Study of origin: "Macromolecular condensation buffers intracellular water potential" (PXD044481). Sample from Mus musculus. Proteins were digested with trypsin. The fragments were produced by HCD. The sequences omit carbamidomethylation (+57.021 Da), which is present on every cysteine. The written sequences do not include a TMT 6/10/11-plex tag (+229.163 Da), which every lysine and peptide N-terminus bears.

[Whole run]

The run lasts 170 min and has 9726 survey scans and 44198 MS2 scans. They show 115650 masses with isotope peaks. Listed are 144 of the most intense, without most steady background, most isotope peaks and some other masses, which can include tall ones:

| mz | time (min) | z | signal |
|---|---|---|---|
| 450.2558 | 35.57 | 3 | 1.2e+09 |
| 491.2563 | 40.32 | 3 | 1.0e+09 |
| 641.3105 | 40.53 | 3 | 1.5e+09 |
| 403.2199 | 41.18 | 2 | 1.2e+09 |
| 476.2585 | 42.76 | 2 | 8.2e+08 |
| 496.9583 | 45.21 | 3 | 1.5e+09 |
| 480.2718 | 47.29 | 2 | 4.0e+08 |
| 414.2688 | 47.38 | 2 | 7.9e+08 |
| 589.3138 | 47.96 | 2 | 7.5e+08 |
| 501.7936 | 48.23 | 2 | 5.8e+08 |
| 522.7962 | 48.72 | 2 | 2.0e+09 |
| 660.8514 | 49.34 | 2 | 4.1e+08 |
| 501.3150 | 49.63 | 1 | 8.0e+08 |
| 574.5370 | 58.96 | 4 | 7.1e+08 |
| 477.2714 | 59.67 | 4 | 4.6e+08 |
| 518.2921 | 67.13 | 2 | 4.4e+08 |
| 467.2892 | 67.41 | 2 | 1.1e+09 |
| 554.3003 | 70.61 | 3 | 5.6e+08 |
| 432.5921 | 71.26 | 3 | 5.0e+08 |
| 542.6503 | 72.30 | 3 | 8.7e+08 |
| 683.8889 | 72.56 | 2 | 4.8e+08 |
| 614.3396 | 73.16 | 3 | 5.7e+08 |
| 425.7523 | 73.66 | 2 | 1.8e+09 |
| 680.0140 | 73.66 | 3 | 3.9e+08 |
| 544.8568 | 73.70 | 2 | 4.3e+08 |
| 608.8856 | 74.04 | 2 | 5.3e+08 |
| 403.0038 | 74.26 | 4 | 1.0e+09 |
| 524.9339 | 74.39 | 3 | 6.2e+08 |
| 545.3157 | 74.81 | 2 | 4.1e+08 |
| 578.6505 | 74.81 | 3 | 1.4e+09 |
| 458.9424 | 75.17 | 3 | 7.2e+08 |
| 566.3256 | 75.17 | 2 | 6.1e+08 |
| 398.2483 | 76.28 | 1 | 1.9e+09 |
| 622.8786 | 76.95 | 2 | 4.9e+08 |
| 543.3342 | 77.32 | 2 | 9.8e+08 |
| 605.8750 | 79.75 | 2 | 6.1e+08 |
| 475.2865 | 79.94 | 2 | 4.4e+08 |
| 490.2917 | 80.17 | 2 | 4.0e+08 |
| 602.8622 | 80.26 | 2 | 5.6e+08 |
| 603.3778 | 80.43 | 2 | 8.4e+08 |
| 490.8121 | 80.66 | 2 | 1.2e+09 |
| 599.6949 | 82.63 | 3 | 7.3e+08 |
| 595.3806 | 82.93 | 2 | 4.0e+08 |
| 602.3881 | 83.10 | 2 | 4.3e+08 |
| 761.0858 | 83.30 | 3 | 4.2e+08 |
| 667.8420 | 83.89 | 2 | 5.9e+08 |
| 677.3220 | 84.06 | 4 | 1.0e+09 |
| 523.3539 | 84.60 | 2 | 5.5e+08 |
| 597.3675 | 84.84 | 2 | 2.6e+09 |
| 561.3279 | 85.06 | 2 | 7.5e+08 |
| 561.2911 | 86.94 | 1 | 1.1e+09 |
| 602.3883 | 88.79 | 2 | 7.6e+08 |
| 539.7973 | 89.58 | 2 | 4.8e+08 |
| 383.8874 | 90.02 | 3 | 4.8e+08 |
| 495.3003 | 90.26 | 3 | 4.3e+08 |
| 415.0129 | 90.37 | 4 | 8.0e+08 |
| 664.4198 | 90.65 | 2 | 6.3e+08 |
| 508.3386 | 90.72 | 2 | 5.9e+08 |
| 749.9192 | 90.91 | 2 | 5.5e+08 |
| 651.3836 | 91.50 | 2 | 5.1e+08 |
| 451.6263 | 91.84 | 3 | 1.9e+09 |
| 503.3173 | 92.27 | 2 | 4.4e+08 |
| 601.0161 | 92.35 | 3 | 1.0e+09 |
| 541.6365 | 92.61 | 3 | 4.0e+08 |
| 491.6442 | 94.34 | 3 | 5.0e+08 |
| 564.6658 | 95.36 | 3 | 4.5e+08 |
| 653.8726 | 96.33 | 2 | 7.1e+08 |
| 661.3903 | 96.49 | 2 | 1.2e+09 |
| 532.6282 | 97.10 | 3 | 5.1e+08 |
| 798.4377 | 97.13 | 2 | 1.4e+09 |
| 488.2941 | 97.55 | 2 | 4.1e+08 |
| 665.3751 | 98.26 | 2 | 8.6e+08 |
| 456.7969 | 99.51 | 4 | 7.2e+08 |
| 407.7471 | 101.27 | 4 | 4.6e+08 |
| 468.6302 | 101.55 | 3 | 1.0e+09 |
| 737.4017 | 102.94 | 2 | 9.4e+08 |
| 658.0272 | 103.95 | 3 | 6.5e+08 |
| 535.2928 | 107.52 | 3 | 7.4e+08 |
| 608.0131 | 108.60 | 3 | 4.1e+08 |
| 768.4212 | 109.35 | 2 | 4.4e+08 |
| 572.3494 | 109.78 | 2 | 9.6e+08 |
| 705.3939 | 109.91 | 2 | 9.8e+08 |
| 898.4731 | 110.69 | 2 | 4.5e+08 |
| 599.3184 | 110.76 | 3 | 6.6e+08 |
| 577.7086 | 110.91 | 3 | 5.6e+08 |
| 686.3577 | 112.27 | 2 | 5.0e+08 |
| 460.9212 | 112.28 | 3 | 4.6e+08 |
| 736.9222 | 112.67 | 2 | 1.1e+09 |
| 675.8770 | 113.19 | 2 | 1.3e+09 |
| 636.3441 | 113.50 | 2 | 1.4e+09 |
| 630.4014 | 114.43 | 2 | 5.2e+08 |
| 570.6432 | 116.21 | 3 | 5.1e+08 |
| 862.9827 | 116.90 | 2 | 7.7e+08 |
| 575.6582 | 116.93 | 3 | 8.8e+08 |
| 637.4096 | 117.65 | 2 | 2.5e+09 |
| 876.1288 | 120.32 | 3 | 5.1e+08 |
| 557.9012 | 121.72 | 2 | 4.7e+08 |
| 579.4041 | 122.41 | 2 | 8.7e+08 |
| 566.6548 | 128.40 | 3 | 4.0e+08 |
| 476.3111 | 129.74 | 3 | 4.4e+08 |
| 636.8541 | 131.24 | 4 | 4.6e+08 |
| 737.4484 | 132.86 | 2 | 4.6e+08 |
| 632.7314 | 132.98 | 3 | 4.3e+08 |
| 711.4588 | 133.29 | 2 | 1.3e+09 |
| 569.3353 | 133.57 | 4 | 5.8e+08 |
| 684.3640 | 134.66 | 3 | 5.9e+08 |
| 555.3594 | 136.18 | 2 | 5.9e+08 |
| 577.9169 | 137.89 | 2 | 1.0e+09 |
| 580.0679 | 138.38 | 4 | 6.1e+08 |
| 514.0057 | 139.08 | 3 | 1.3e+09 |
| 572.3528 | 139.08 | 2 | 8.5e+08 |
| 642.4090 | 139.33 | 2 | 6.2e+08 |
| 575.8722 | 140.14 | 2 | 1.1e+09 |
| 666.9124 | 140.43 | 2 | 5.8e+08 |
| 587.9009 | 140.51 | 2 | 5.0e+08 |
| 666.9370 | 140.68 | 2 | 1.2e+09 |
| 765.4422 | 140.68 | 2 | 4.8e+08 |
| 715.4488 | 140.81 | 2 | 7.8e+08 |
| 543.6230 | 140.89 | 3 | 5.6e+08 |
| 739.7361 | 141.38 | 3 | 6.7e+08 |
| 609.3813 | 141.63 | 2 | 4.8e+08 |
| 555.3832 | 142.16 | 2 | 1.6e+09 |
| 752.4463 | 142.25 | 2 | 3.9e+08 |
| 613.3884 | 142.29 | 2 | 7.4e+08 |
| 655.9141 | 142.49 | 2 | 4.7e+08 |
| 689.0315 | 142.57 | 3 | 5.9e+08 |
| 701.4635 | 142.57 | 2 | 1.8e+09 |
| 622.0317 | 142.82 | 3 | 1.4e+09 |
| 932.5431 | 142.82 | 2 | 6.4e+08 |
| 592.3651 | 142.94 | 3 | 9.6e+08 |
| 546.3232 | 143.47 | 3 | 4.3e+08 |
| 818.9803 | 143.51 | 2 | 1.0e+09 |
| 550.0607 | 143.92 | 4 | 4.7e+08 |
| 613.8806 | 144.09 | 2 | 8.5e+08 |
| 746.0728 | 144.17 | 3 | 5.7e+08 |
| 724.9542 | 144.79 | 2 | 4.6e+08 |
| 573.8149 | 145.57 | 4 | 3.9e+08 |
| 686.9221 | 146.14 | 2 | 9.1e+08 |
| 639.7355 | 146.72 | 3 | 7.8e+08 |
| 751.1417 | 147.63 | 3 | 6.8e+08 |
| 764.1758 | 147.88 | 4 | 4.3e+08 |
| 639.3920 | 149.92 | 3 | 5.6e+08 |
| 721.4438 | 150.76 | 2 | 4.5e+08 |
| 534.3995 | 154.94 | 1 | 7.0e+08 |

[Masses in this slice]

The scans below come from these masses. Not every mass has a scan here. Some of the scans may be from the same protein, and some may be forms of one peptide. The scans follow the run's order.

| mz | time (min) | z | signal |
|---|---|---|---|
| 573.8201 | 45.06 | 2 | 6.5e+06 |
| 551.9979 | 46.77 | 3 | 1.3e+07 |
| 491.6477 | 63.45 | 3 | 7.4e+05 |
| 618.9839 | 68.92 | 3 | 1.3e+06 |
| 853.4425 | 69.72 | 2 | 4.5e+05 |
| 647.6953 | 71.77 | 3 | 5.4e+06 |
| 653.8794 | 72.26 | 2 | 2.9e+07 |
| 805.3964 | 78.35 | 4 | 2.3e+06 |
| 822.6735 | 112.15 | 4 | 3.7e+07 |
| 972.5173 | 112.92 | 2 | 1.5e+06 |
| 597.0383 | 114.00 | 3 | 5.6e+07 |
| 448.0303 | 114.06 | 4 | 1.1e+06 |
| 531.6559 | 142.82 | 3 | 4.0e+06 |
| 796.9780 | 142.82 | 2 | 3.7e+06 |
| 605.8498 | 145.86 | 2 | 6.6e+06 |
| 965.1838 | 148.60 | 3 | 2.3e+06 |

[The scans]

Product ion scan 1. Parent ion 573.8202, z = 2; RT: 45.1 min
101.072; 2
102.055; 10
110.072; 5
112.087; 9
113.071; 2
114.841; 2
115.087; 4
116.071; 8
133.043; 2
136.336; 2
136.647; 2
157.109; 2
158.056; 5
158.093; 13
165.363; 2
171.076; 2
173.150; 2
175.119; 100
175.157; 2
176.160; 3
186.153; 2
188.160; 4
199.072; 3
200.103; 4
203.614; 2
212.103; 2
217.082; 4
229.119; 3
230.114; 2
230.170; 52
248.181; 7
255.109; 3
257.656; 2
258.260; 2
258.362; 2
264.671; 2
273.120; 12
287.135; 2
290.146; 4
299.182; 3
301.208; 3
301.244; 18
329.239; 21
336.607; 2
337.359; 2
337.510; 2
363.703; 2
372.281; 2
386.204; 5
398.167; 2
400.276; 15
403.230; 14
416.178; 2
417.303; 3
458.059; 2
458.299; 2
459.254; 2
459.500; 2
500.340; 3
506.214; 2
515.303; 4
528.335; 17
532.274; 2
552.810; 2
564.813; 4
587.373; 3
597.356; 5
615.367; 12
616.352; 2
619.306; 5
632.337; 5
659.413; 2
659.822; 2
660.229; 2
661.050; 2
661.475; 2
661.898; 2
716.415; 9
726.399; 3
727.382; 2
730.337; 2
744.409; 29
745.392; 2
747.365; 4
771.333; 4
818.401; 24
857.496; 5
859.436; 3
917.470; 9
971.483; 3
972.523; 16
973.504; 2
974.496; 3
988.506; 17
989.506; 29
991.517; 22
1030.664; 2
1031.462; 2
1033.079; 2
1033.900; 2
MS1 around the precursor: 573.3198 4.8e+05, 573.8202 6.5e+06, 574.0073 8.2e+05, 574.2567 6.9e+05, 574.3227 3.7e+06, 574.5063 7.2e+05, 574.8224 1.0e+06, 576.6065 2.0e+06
Matched peaks:
175.119,y1 +R
290.146,y2 +D
403.230,y3 +L
532.274,y4 +E
619.306,y5 +S
747.365,y6 +Q
818.401,y7 +A
329.239,b1 +V
400.276,b2 +A
528.335,b3 +Q
615.367,b4 +S
744.409,b5 +E
857.496,b6 +L
972.523,b7 +D
157.109,y1-H2O
158.093,y1-NH3
273.120,y2-NH3
386.204,y3-NH3
730.337,y6-NH3
597.356,b4-H2O
726.399,b5-H2O
727.382,b5-NH3
301.244,a1
372.281,a2
500.340,a3
587.373,a4
716.415,a5
564.813,precursor-H2O++
199.072,int. SE-H2O
200.103,int. AQ
217.082,int. SE
229.119,int. LD
287.135,int. AQS
416.178,int. AQSE
101.072,imm. Q
102.055,imm. E
112.087,imm. R-NH3
230.170,whole tag
Proposed peptide: VAQSELDR 99%

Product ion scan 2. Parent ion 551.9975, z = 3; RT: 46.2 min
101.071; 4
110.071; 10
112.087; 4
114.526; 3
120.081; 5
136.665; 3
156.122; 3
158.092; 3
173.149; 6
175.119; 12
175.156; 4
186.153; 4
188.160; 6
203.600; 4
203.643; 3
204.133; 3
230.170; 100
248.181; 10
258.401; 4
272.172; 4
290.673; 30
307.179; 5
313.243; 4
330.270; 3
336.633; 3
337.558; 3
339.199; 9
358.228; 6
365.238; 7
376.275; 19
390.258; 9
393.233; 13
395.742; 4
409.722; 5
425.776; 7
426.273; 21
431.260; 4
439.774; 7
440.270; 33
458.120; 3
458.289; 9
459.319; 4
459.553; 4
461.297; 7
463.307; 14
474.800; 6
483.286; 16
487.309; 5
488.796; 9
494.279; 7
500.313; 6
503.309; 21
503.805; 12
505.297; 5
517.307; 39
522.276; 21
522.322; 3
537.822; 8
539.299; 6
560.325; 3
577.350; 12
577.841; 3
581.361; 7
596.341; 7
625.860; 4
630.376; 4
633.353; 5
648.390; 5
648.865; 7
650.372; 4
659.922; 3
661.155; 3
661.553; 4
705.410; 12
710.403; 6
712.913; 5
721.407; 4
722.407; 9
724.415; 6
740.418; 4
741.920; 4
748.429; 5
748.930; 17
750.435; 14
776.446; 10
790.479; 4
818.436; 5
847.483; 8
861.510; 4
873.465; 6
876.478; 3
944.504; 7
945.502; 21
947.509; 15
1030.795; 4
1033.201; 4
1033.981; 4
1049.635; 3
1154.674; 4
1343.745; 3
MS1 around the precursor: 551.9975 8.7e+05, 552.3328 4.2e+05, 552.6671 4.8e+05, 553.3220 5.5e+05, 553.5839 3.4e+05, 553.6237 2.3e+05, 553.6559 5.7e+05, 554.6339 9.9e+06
Matched peaks:
376.275,y1 +K
463.307,y2 +S
577.350,y3 +N
648.390,y4 +A
705.410,y5 +G
776.446,y6 +A
847.483,y7 +A
1154.674,y10 +PPL
577.841,y10++
500.313,b2 +NR
439.774,b6++
503.805,b8++ +AG
596.341,b10++ +AN
560.325,y3-NH3
630.376,y4-H2O
483.286,b2-NH3
290.673,b3-NH3++
339.199,b4-NH3++
790.479,b5-NH3
395.742,b5-NH3++
861.510,b6-NH3
431.260,b6-NH3++
112.087,imm. R-NH3
230.170,whole tag
Proposed peptide: NRPPLAAGANSK 99%

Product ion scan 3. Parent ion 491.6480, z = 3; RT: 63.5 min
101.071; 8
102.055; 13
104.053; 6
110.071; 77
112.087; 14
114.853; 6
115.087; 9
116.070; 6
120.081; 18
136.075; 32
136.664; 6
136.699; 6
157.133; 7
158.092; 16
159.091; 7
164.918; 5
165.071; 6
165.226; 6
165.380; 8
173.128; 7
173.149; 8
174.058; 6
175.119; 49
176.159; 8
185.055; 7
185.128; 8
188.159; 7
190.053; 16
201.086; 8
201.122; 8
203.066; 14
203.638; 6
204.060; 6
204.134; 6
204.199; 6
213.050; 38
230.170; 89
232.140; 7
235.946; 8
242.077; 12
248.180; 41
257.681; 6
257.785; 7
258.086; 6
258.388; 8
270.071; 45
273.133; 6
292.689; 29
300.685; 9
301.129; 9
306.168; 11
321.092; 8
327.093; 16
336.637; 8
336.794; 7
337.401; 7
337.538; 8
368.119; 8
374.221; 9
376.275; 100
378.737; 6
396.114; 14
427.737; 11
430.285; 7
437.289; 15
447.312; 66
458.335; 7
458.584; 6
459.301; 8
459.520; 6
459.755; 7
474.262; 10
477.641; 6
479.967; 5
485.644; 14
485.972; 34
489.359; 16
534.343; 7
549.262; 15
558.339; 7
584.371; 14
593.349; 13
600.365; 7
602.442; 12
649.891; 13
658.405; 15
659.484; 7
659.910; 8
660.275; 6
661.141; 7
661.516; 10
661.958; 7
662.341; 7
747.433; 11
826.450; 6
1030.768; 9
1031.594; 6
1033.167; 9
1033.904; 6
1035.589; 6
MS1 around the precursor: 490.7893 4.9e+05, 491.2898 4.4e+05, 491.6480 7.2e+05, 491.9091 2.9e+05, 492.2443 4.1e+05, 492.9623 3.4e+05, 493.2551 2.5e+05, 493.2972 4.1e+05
Matched peaks:
376.275,y1 +K
489.359,y2 +L
602.442,y3 +I
437.289,y5++ +RD
600.365,b3 +RVD
300.685,b3++
378.737,b4++ +R
427.737,b5-NH3++
485.644,precursor-H2O+++
485.972,precursor-NH3+++
112.087,imm. R-NH3
230.170,whole tag
Proposed peptide: RVDRDILK 95%

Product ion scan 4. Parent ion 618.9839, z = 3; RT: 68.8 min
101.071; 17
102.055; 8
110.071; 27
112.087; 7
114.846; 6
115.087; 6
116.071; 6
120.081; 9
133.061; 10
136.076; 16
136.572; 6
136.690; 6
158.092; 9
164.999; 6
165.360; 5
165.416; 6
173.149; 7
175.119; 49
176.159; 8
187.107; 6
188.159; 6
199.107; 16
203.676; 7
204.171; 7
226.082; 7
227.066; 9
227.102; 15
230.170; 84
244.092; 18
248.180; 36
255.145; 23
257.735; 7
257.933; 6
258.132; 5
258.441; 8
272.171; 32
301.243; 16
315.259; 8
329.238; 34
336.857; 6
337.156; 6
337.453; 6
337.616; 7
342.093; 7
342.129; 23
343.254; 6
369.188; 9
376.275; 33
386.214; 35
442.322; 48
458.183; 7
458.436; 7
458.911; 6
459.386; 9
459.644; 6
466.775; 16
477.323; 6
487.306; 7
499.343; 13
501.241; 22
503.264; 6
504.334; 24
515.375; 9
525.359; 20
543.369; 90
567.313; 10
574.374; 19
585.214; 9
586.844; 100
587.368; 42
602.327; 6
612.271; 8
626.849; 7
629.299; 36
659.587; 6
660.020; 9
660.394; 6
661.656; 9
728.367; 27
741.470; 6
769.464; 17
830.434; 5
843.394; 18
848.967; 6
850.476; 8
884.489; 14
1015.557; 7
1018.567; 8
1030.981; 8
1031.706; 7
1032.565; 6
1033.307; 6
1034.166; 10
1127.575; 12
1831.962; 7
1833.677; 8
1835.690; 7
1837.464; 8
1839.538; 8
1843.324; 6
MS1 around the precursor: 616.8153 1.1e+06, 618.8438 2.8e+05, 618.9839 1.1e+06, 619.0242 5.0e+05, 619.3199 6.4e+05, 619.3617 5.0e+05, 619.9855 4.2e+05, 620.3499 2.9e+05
Matched peaks:
175.119,y1 +R
272.171,y2 +P
386.214,y3 +N
501.241,y4 +D
629.299,y5 +Q
728.367,y6 +V
843.394,y7 +D
329.238,b1 +V
442.322,b2 +L
543.369,b3 +T
769.464,b5 +PE
884.489,b6 +D
1127.575,b8 +QD
158.092,y1-NH3
255.145,y2-NH3
369.188,y3-NH3
612.271,y5-NH3
525.359,b3-H2O
301.243,a1
515.375,a3
741.470,a5
342.129,int. PED
585.214,int. PEDQD
101.071,imm. Q
102.055,imm. E
112.087,imm. R-NH3
230.170,whole tag
Proposed peptide: VLTPEDQDVQDNPR 99%

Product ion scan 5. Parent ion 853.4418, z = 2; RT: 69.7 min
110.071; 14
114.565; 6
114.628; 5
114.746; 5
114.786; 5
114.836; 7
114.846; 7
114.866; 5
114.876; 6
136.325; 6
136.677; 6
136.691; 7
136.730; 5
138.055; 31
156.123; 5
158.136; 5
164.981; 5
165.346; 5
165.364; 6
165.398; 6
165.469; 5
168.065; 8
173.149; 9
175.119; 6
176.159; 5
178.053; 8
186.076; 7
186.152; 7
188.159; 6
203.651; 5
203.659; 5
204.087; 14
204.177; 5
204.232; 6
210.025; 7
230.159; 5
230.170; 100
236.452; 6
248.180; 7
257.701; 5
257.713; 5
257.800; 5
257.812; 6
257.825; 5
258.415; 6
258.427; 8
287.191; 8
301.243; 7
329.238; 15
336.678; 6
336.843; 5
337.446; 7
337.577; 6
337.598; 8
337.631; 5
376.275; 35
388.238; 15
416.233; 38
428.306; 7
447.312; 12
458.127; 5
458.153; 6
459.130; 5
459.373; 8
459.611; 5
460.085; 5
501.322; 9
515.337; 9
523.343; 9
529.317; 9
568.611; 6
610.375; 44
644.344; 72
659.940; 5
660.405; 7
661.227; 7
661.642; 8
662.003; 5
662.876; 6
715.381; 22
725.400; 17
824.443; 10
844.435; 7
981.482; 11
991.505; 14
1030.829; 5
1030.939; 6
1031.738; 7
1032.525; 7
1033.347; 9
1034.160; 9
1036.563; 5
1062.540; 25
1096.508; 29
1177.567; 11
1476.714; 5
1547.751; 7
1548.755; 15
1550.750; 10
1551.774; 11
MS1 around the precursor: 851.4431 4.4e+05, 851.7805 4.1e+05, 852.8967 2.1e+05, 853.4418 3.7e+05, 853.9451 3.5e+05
Matched peaks:
376.275,y1 +K
523.343,y2 +F
610.375,y3 +S
725.400,y4 +D
991.505,y6 +HE
1062.540,y7 +A
1177.567,y8 +D
287.191,b1 +G
416.233,b2 +E
529.317,b3 +I
644.344,b4 +D
715.381,b5 +A
981.482,b7 +HE
1096.508,b8 +D
388.238,a2
501.322,a3
844.435,precursor-H2O++
110.071,imm. H
230.170,whole tag
Proposed peptide: GEIDAHEDSFK 99%

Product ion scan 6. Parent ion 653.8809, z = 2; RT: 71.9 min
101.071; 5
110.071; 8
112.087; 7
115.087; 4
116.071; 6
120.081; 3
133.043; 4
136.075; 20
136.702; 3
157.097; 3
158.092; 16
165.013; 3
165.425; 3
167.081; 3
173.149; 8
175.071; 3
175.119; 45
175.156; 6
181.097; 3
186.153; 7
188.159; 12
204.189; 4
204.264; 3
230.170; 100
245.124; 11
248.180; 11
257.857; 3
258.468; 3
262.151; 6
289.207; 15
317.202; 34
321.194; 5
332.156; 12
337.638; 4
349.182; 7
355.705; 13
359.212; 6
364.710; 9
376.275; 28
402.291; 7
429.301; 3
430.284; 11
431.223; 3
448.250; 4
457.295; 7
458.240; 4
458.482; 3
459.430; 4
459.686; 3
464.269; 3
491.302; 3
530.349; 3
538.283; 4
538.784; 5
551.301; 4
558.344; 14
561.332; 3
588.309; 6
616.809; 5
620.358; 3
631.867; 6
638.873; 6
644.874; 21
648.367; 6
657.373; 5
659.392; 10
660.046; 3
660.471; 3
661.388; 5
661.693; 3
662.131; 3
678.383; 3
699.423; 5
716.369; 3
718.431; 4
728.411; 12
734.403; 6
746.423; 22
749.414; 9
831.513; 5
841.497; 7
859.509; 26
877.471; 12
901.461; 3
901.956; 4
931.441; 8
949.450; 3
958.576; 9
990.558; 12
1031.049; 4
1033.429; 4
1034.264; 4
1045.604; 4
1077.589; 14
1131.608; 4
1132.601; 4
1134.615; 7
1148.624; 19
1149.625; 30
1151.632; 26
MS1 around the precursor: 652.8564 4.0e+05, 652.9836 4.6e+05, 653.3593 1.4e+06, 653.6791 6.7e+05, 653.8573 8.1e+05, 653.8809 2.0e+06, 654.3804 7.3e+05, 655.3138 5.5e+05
Matched peaks:
175.119,y1 +R
262.151,y2 +S
349.182,y3 +S
448.250,y4 +V
561.332,y5 +L
648.367,y6 +S
749.414,y7 +T
877.471,y8 +Q
990.558,y9 +L
317.202,b1 +S
430.284,b2 +L
558.344,b3 +Q
659.392,b4 +T
746.423,b5 +S
859.509,b6 +L
958.576,b7 +V
1045.604,b8 +S
158.092,y1-NH3
245.124,y2-NH3
332.156,y3-NH3
431.223,y4-NH3
728.411,b5-H2O
841.497,b6-H2O
289.207,a1
402.291,a2
530.349,a3
718.431,a5
831.513,a6
644.874,precursor-H2O++
101.071,imm. Q
112.087,imm. R-NH3
230.170,whole tag
Proposed peptide: SLQTSLVSSR 99%

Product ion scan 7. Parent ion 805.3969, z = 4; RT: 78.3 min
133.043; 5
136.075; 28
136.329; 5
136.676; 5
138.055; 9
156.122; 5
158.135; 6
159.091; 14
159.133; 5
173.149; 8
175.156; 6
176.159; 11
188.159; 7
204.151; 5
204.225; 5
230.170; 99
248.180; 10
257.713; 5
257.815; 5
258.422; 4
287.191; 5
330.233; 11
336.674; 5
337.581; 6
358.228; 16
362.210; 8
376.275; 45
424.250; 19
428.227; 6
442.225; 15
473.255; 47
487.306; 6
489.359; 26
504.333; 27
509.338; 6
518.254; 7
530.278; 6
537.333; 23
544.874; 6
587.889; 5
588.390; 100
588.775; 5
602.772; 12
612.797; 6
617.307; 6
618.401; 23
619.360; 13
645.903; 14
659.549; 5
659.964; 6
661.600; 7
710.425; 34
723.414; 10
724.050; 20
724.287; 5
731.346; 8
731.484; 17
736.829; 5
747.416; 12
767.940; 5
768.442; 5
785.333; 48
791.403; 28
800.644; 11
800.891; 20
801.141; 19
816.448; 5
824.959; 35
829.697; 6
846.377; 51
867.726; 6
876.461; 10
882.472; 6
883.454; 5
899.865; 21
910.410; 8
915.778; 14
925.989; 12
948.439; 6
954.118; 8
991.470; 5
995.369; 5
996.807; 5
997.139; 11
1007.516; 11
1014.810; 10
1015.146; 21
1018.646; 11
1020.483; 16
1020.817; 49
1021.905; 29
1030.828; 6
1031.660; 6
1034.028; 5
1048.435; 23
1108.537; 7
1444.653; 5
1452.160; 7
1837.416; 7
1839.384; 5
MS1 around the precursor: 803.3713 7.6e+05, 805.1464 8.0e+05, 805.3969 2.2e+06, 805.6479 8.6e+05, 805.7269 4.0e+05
Matched peaks:
376.275,y1 +K
489.359,y2 +L
618.401,y3 +E
731.484,y4 +I
544.874,y5++ +K
588.390,y6++ +S
645.903,y7++ +D
710.425,y8++ +E
767.940,y9++ +D
824.959,y10++ +N
882.472,y11++ +D
925.989,y12++ +S
1007.516,y13++ +Y
724.050,y14+++ +R
791.403,y16+++ +SD
915.778,y20+++
954.118,y21+++ +N[Deamidated]
358.228,b1 +Q
473.255,b2 +N[Deamidated]
530.278,b3 +G
617.307,b4 +S
731.346,b5 +N
846.377,b6 +D
1048.435,b8 +SD
602.772,b9++ +R
785.333,b12++ +YSD
899.865,b14++ +ND
1021.905,b16++ +ED
829.697,b18+++ +SK
910.410,b20+++ +IE
816.448,y10-NH3++
330.233,a1
800.644,precursor-H2O++++
800.891,precursor-NH3++++
136.075,imm. Y
230.170,whole tag
768.442,y9++ M+1
801.141,precursor-NH3++++ M+1
Proposed peptide: QN[Deamidated]GSNDSDRYSDNDEDSKIELK picked at isotope +1 90%

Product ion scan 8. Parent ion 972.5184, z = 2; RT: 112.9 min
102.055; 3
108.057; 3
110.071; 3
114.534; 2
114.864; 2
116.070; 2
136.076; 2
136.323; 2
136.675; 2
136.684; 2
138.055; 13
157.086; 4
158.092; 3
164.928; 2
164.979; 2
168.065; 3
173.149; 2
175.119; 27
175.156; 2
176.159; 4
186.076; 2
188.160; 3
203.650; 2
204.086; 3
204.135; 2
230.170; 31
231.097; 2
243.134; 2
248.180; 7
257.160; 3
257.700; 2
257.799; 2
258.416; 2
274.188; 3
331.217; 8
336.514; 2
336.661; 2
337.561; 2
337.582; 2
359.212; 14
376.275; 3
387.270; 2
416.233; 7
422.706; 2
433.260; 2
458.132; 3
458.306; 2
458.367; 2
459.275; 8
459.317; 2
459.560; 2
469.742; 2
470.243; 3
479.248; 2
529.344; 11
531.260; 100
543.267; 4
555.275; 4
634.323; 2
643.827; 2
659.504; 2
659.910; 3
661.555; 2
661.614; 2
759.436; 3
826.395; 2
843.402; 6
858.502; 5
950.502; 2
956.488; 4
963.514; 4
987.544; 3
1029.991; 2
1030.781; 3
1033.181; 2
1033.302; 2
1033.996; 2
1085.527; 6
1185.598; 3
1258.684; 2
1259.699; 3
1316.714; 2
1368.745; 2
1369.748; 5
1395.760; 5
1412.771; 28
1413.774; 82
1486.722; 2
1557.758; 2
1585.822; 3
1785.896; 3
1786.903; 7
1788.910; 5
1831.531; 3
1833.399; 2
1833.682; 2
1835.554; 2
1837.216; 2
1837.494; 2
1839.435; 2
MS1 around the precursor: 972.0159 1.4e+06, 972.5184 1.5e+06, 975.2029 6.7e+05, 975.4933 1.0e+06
Matched peaks:
175.119,y1 +R
274.188,y2 +V
387.270,y3 +L
458.306,y4 +A
529.344,y5 +A
759.436,y7 +TE
858.502,y8 +V
987.544,y9 +E
1412.771,y14
359.212,b1 +E
416.233,b2 +G
531.260,b3 +D
843.402,b7
956.488,b8 +L
1085.527,b9 +E
158.092,y1-NH3
257.160,y2-NH3
331.217,a1
231.097,int. TE
243.134,int. LE
555.275,int. PGGTLE
102.055,imm. E
230.170,whole tag
1413.774,y14 M+1
Proposed peptide: EGDPGGTLEVTEAALVR picked at isotope +1 99%

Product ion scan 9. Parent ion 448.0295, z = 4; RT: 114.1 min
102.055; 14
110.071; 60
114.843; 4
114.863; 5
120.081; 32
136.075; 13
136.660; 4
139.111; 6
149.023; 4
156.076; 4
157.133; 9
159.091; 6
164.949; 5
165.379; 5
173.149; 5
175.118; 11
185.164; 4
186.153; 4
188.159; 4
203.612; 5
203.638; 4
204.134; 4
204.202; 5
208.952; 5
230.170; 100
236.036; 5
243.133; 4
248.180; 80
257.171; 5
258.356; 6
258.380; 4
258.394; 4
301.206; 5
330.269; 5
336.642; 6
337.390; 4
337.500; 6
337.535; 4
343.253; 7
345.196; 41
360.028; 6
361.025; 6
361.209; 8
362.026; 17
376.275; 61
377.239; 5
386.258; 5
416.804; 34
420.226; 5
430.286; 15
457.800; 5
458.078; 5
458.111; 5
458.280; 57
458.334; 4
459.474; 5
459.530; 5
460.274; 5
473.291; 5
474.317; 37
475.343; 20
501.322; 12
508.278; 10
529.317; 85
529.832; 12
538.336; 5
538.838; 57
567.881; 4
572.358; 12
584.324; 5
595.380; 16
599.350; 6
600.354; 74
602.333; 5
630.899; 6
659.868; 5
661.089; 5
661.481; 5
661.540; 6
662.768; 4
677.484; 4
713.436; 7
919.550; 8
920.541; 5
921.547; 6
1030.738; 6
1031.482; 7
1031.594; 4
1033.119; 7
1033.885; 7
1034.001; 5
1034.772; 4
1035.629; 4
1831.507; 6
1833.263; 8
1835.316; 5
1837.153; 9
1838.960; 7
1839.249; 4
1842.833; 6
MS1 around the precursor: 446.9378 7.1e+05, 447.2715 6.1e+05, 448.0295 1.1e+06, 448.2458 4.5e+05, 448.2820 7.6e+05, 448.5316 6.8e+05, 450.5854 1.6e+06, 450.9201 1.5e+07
Matched peaks:
376.275,y1 +K
475.343,y2 +V
416.804,y3++ +K
474.317,y4++ +D
538.838,y5++ +E
595.380,y6++ +L
630.899,y7++ +A
345.196,b1 +D
458.280,b2 +L
529.317,b3 +A
600.354,b4 +A
713.436,b5 +L
529.832,y5-H2O++
430.286,a2
501.322,a3
572.358,a4
243.133,int. LE
473.291,int. DK
584.324,int. EDK-H2O
602.333,int. EDK
102.055,imm. E
230.170,whole tag
Proposed peptide: DLAALEDKVK 99%

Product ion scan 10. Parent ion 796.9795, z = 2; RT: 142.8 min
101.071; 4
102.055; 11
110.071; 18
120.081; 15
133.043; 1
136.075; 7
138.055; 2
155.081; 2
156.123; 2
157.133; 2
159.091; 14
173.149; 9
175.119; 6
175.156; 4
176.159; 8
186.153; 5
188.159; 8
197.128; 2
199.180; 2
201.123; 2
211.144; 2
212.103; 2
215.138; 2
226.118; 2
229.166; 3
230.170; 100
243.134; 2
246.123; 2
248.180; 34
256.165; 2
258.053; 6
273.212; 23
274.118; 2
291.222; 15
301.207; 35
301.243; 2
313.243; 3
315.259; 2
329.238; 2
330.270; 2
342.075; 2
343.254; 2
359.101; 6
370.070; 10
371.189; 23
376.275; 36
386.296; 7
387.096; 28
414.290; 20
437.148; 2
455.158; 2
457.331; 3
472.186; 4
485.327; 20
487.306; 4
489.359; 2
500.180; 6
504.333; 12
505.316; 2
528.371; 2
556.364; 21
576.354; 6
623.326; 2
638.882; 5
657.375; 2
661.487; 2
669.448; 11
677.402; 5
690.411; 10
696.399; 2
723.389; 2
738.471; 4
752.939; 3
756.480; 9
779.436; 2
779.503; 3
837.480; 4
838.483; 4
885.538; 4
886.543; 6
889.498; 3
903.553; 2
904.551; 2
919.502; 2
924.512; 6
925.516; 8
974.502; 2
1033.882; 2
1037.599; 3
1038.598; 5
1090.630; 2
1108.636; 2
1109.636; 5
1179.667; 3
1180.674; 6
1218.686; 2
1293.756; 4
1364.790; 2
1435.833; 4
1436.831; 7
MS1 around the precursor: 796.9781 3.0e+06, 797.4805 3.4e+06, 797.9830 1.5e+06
Matched peaks:
376.275,y1 +K
504.333,y2 +Q
690.411,y3 +W
837.480,y4 +F
924.512,y5 +S
1037.599,y6 +L
1108.636,y7 +A
1179.667,y8 +A
301.207,b1 +A
414.290,b2 +I
485.327,b3 +A
556.364,b4 +A
669.448,b5 +L
756.480,b6 +S
903.553,b7 +F
487.306,y2-NH3
1090.630,y7-H2O
738.471,b6-H2O
885.538,b7-H2O
273.212,a1
386.296,a2
457.331,a3
528.371,a4
256.165,int. IAA
101.071,imm. Q
120.081,imm. F
159.091,imm. W
230.170,whole tag
838.483,y4 M+1
Proposed peptide: AIAALSFWQK 99%

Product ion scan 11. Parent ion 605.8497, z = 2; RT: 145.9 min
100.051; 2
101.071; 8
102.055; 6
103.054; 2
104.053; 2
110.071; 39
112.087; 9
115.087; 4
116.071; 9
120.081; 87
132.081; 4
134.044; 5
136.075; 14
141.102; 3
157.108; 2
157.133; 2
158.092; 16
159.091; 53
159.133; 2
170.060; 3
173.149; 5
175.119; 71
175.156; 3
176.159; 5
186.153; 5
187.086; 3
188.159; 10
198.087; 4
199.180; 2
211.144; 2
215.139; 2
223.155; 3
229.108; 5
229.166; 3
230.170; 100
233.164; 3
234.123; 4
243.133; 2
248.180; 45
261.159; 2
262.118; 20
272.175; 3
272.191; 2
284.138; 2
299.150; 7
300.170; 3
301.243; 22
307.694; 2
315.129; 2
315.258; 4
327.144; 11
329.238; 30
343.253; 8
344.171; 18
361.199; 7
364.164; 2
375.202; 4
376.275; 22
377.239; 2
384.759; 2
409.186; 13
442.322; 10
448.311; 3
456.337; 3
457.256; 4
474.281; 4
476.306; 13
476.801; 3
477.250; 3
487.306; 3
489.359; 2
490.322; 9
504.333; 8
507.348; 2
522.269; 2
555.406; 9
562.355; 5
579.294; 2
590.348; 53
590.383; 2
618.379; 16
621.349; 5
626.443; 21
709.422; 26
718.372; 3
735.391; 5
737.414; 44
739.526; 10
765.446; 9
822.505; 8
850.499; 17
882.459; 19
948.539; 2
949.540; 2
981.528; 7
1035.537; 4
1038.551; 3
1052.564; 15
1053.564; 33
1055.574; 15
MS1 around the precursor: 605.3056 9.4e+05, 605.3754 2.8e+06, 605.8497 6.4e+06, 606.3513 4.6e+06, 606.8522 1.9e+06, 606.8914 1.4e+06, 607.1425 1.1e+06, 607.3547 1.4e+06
Matched peaks:
175.119,y1 +R
361.199,y2 +W
474.281,y3 +L
621.349,y4 +F
735.391,y5 +N
882.459,y6 +F
329.238,b1 +V
476.306,b2 +F
590.348,b3 +N
737.414,b4 +F
850.499,b5 +L
157.108,y1-H2O
158.092,y1-NH3
344.171,y2-NH3
457.256,y3-NH3
718.372,y5-NH3
301.243,a1
448.311,a2
562.355,a3
709.422,a4
822.505,a5
233.164,int. FL-CO
234.123,int. FN-CO
261.159,int. FL
262.118,int. FN
272.175,int. LW-CO
300.170,int. LW
375.202,int. NFL
409.186,int. FNF
522.269,int. FNFL
112.087,imm. R-NH3
120.081,imm. F
159.091,imm. W
230.170,whole tag
Proposed peptide: VFNFLWR 99%

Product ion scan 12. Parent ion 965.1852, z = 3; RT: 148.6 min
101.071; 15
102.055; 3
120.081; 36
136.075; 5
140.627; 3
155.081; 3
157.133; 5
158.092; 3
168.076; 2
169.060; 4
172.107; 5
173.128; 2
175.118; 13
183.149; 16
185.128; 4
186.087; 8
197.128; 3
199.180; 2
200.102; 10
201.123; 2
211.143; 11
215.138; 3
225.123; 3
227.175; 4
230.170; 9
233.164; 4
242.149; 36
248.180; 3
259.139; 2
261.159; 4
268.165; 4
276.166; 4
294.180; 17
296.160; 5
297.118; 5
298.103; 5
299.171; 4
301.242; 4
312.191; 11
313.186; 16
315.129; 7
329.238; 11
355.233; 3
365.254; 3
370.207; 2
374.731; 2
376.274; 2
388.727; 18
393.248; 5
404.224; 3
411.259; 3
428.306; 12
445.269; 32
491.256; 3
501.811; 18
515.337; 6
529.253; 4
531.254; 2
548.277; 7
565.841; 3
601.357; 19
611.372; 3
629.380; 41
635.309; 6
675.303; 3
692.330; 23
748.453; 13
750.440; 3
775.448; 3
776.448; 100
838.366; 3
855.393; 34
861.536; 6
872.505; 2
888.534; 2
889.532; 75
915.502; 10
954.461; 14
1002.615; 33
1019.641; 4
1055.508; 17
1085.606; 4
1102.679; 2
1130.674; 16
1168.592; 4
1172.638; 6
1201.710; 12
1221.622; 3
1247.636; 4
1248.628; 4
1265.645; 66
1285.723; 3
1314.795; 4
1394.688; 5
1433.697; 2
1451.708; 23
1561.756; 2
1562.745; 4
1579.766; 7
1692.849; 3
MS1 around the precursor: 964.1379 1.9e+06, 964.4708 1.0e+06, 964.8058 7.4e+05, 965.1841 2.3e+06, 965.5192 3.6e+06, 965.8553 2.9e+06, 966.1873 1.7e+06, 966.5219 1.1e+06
Matched peaks:
175.118,y1 +R
276.166,y2 +T
404.224,y3 +Q
491.256,y4 +S
548.277,y5 +G
635.309,y6 +S
692.330,y7 +G
855.393,y8 +Y
954.461,y9 +V
1055.508,y10 +T
1168.592,y11 +L
1265.645,y12 +P
1394.688,y13 +E
1451.708,y14 +G
1579.766,y15 +Q
1692.849,y16 +L
329.238,b1 +V
428.306,b2 +V
515.337,b3 +S
629.380,b4 +N
776.448,b5 +F
889.532,b6 +I
1002.615,b7 +L
1130.674,b8 +Q
1201.710,b9 +A
1314.795,b10 +L
158.092,y1-NH3
259.139,y2-NH3
531.254,y5-NH3
675.303,y7-NH3
838.366,y8-NH3
1247.636,y12-H2O
1248.628,y12-NH3
1433.697,y14-H2O
1561.756,y15-H2O
1562.745,y15-NH3
611.372,b4-H2O
872.505,b6-NH3
301.242,a1
748.453,a5
861.536,a6
1102.679,a8
157.133,int. AL-CO
172.107,int. QA-CO
173.128,int. TV-CO
183.149,int. PL-CO
185.128,int. AL
186.087,int. QG
197.128,int. LT-H2O
199.180,int. IL-CO
200.102,int. QA
201.123,int. TV
211.143,int. PL
215.138,int. LT
227.175,int. IL
233.164,int. FI-CO
242.149,int. LQ
261.159,int. FI
294.180,int. PLT-H2O
297.118,int. QGE-H2O
299.171,int. LQG
312.191,int. PLT
313.186,int. LQA
315.129,int. QGE
355.233,int. ILQ
370.207,int. ALQG
411.259,int. PLTV
101.071,imm. Q
102.055,imm. E
120.081,imm. F
136.075,imm. Y
230.170,whole tag
Proposed peptide: VVSNFILQALQGEPLTVYGSGSQTR 90%

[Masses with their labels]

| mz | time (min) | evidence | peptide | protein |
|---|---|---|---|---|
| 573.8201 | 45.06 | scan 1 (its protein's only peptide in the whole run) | VAQSELDR | Elmod2 (rests on one peptide) |
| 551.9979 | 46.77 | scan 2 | NRPPLAAGANSK | Tmpo |
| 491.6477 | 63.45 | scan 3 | RVDRDILK | Tmpo |
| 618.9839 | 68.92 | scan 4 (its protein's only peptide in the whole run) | VLTPEDQDVQDNPR | Mettl15 (rests on one peptide) |
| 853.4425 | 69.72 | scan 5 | GEIDAHEDSFK | Sptan1 |
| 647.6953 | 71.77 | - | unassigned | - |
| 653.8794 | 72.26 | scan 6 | SLQTSLVSSR | Snw1 |
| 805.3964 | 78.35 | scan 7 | QN[Deamidated]GSNDSDRYSDNDEDSKIELK picked at isotope +1 | Tmpo |
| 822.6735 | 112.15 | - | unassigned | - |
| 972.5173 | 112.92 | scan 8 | EGDPGGTLEVTEAALVR picked at isotope +1 | Tubgcp3 |
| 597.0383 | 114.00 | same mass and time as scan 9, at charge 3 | DLAALEDKVK | Sptan1 |
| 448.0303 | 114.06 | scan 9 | DLAALEDKVK | Sptan1 |
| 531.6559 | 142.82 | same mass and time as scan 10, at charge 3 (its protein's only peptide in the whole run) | AIAALSFWQK | Trabd (rests on one peptide) |
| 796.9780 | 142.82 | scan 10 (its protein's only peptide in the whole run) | AIAALSFWQK | Trabd (rests on one peptide) |
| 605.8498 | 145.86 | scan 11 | VFNFLWR | Tubgcp3 |
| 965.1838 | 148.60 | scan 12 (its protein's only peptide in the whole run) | VVSNFILQALQGEPLTVYGSGSQTR | Uxs1 (rests on one peptide) |

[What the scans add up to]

- Scans 2, 3 and 7: 3 peptides of Lamina-associated polypeptide 2, isoforms beta/delta/epsilon/gamma (Tmpo, Q61029). These scans cover residues 49-60, 173-194 and 338-345 of its 452 residues.
- Scans 5 and 9: 2 peptides of Spectrin alpha chain, non-erythrocytic 1 (Sptan1, P16546). These scans cover residues 303-312 and 408-418 of its 2472 residues.
- Scans 8 and 11: 2 peptides of Gamma-tubulin complex component 3 (Tubgcp3, P58854). These scans cover residues 234-250 and 661-667 of its 905 residues.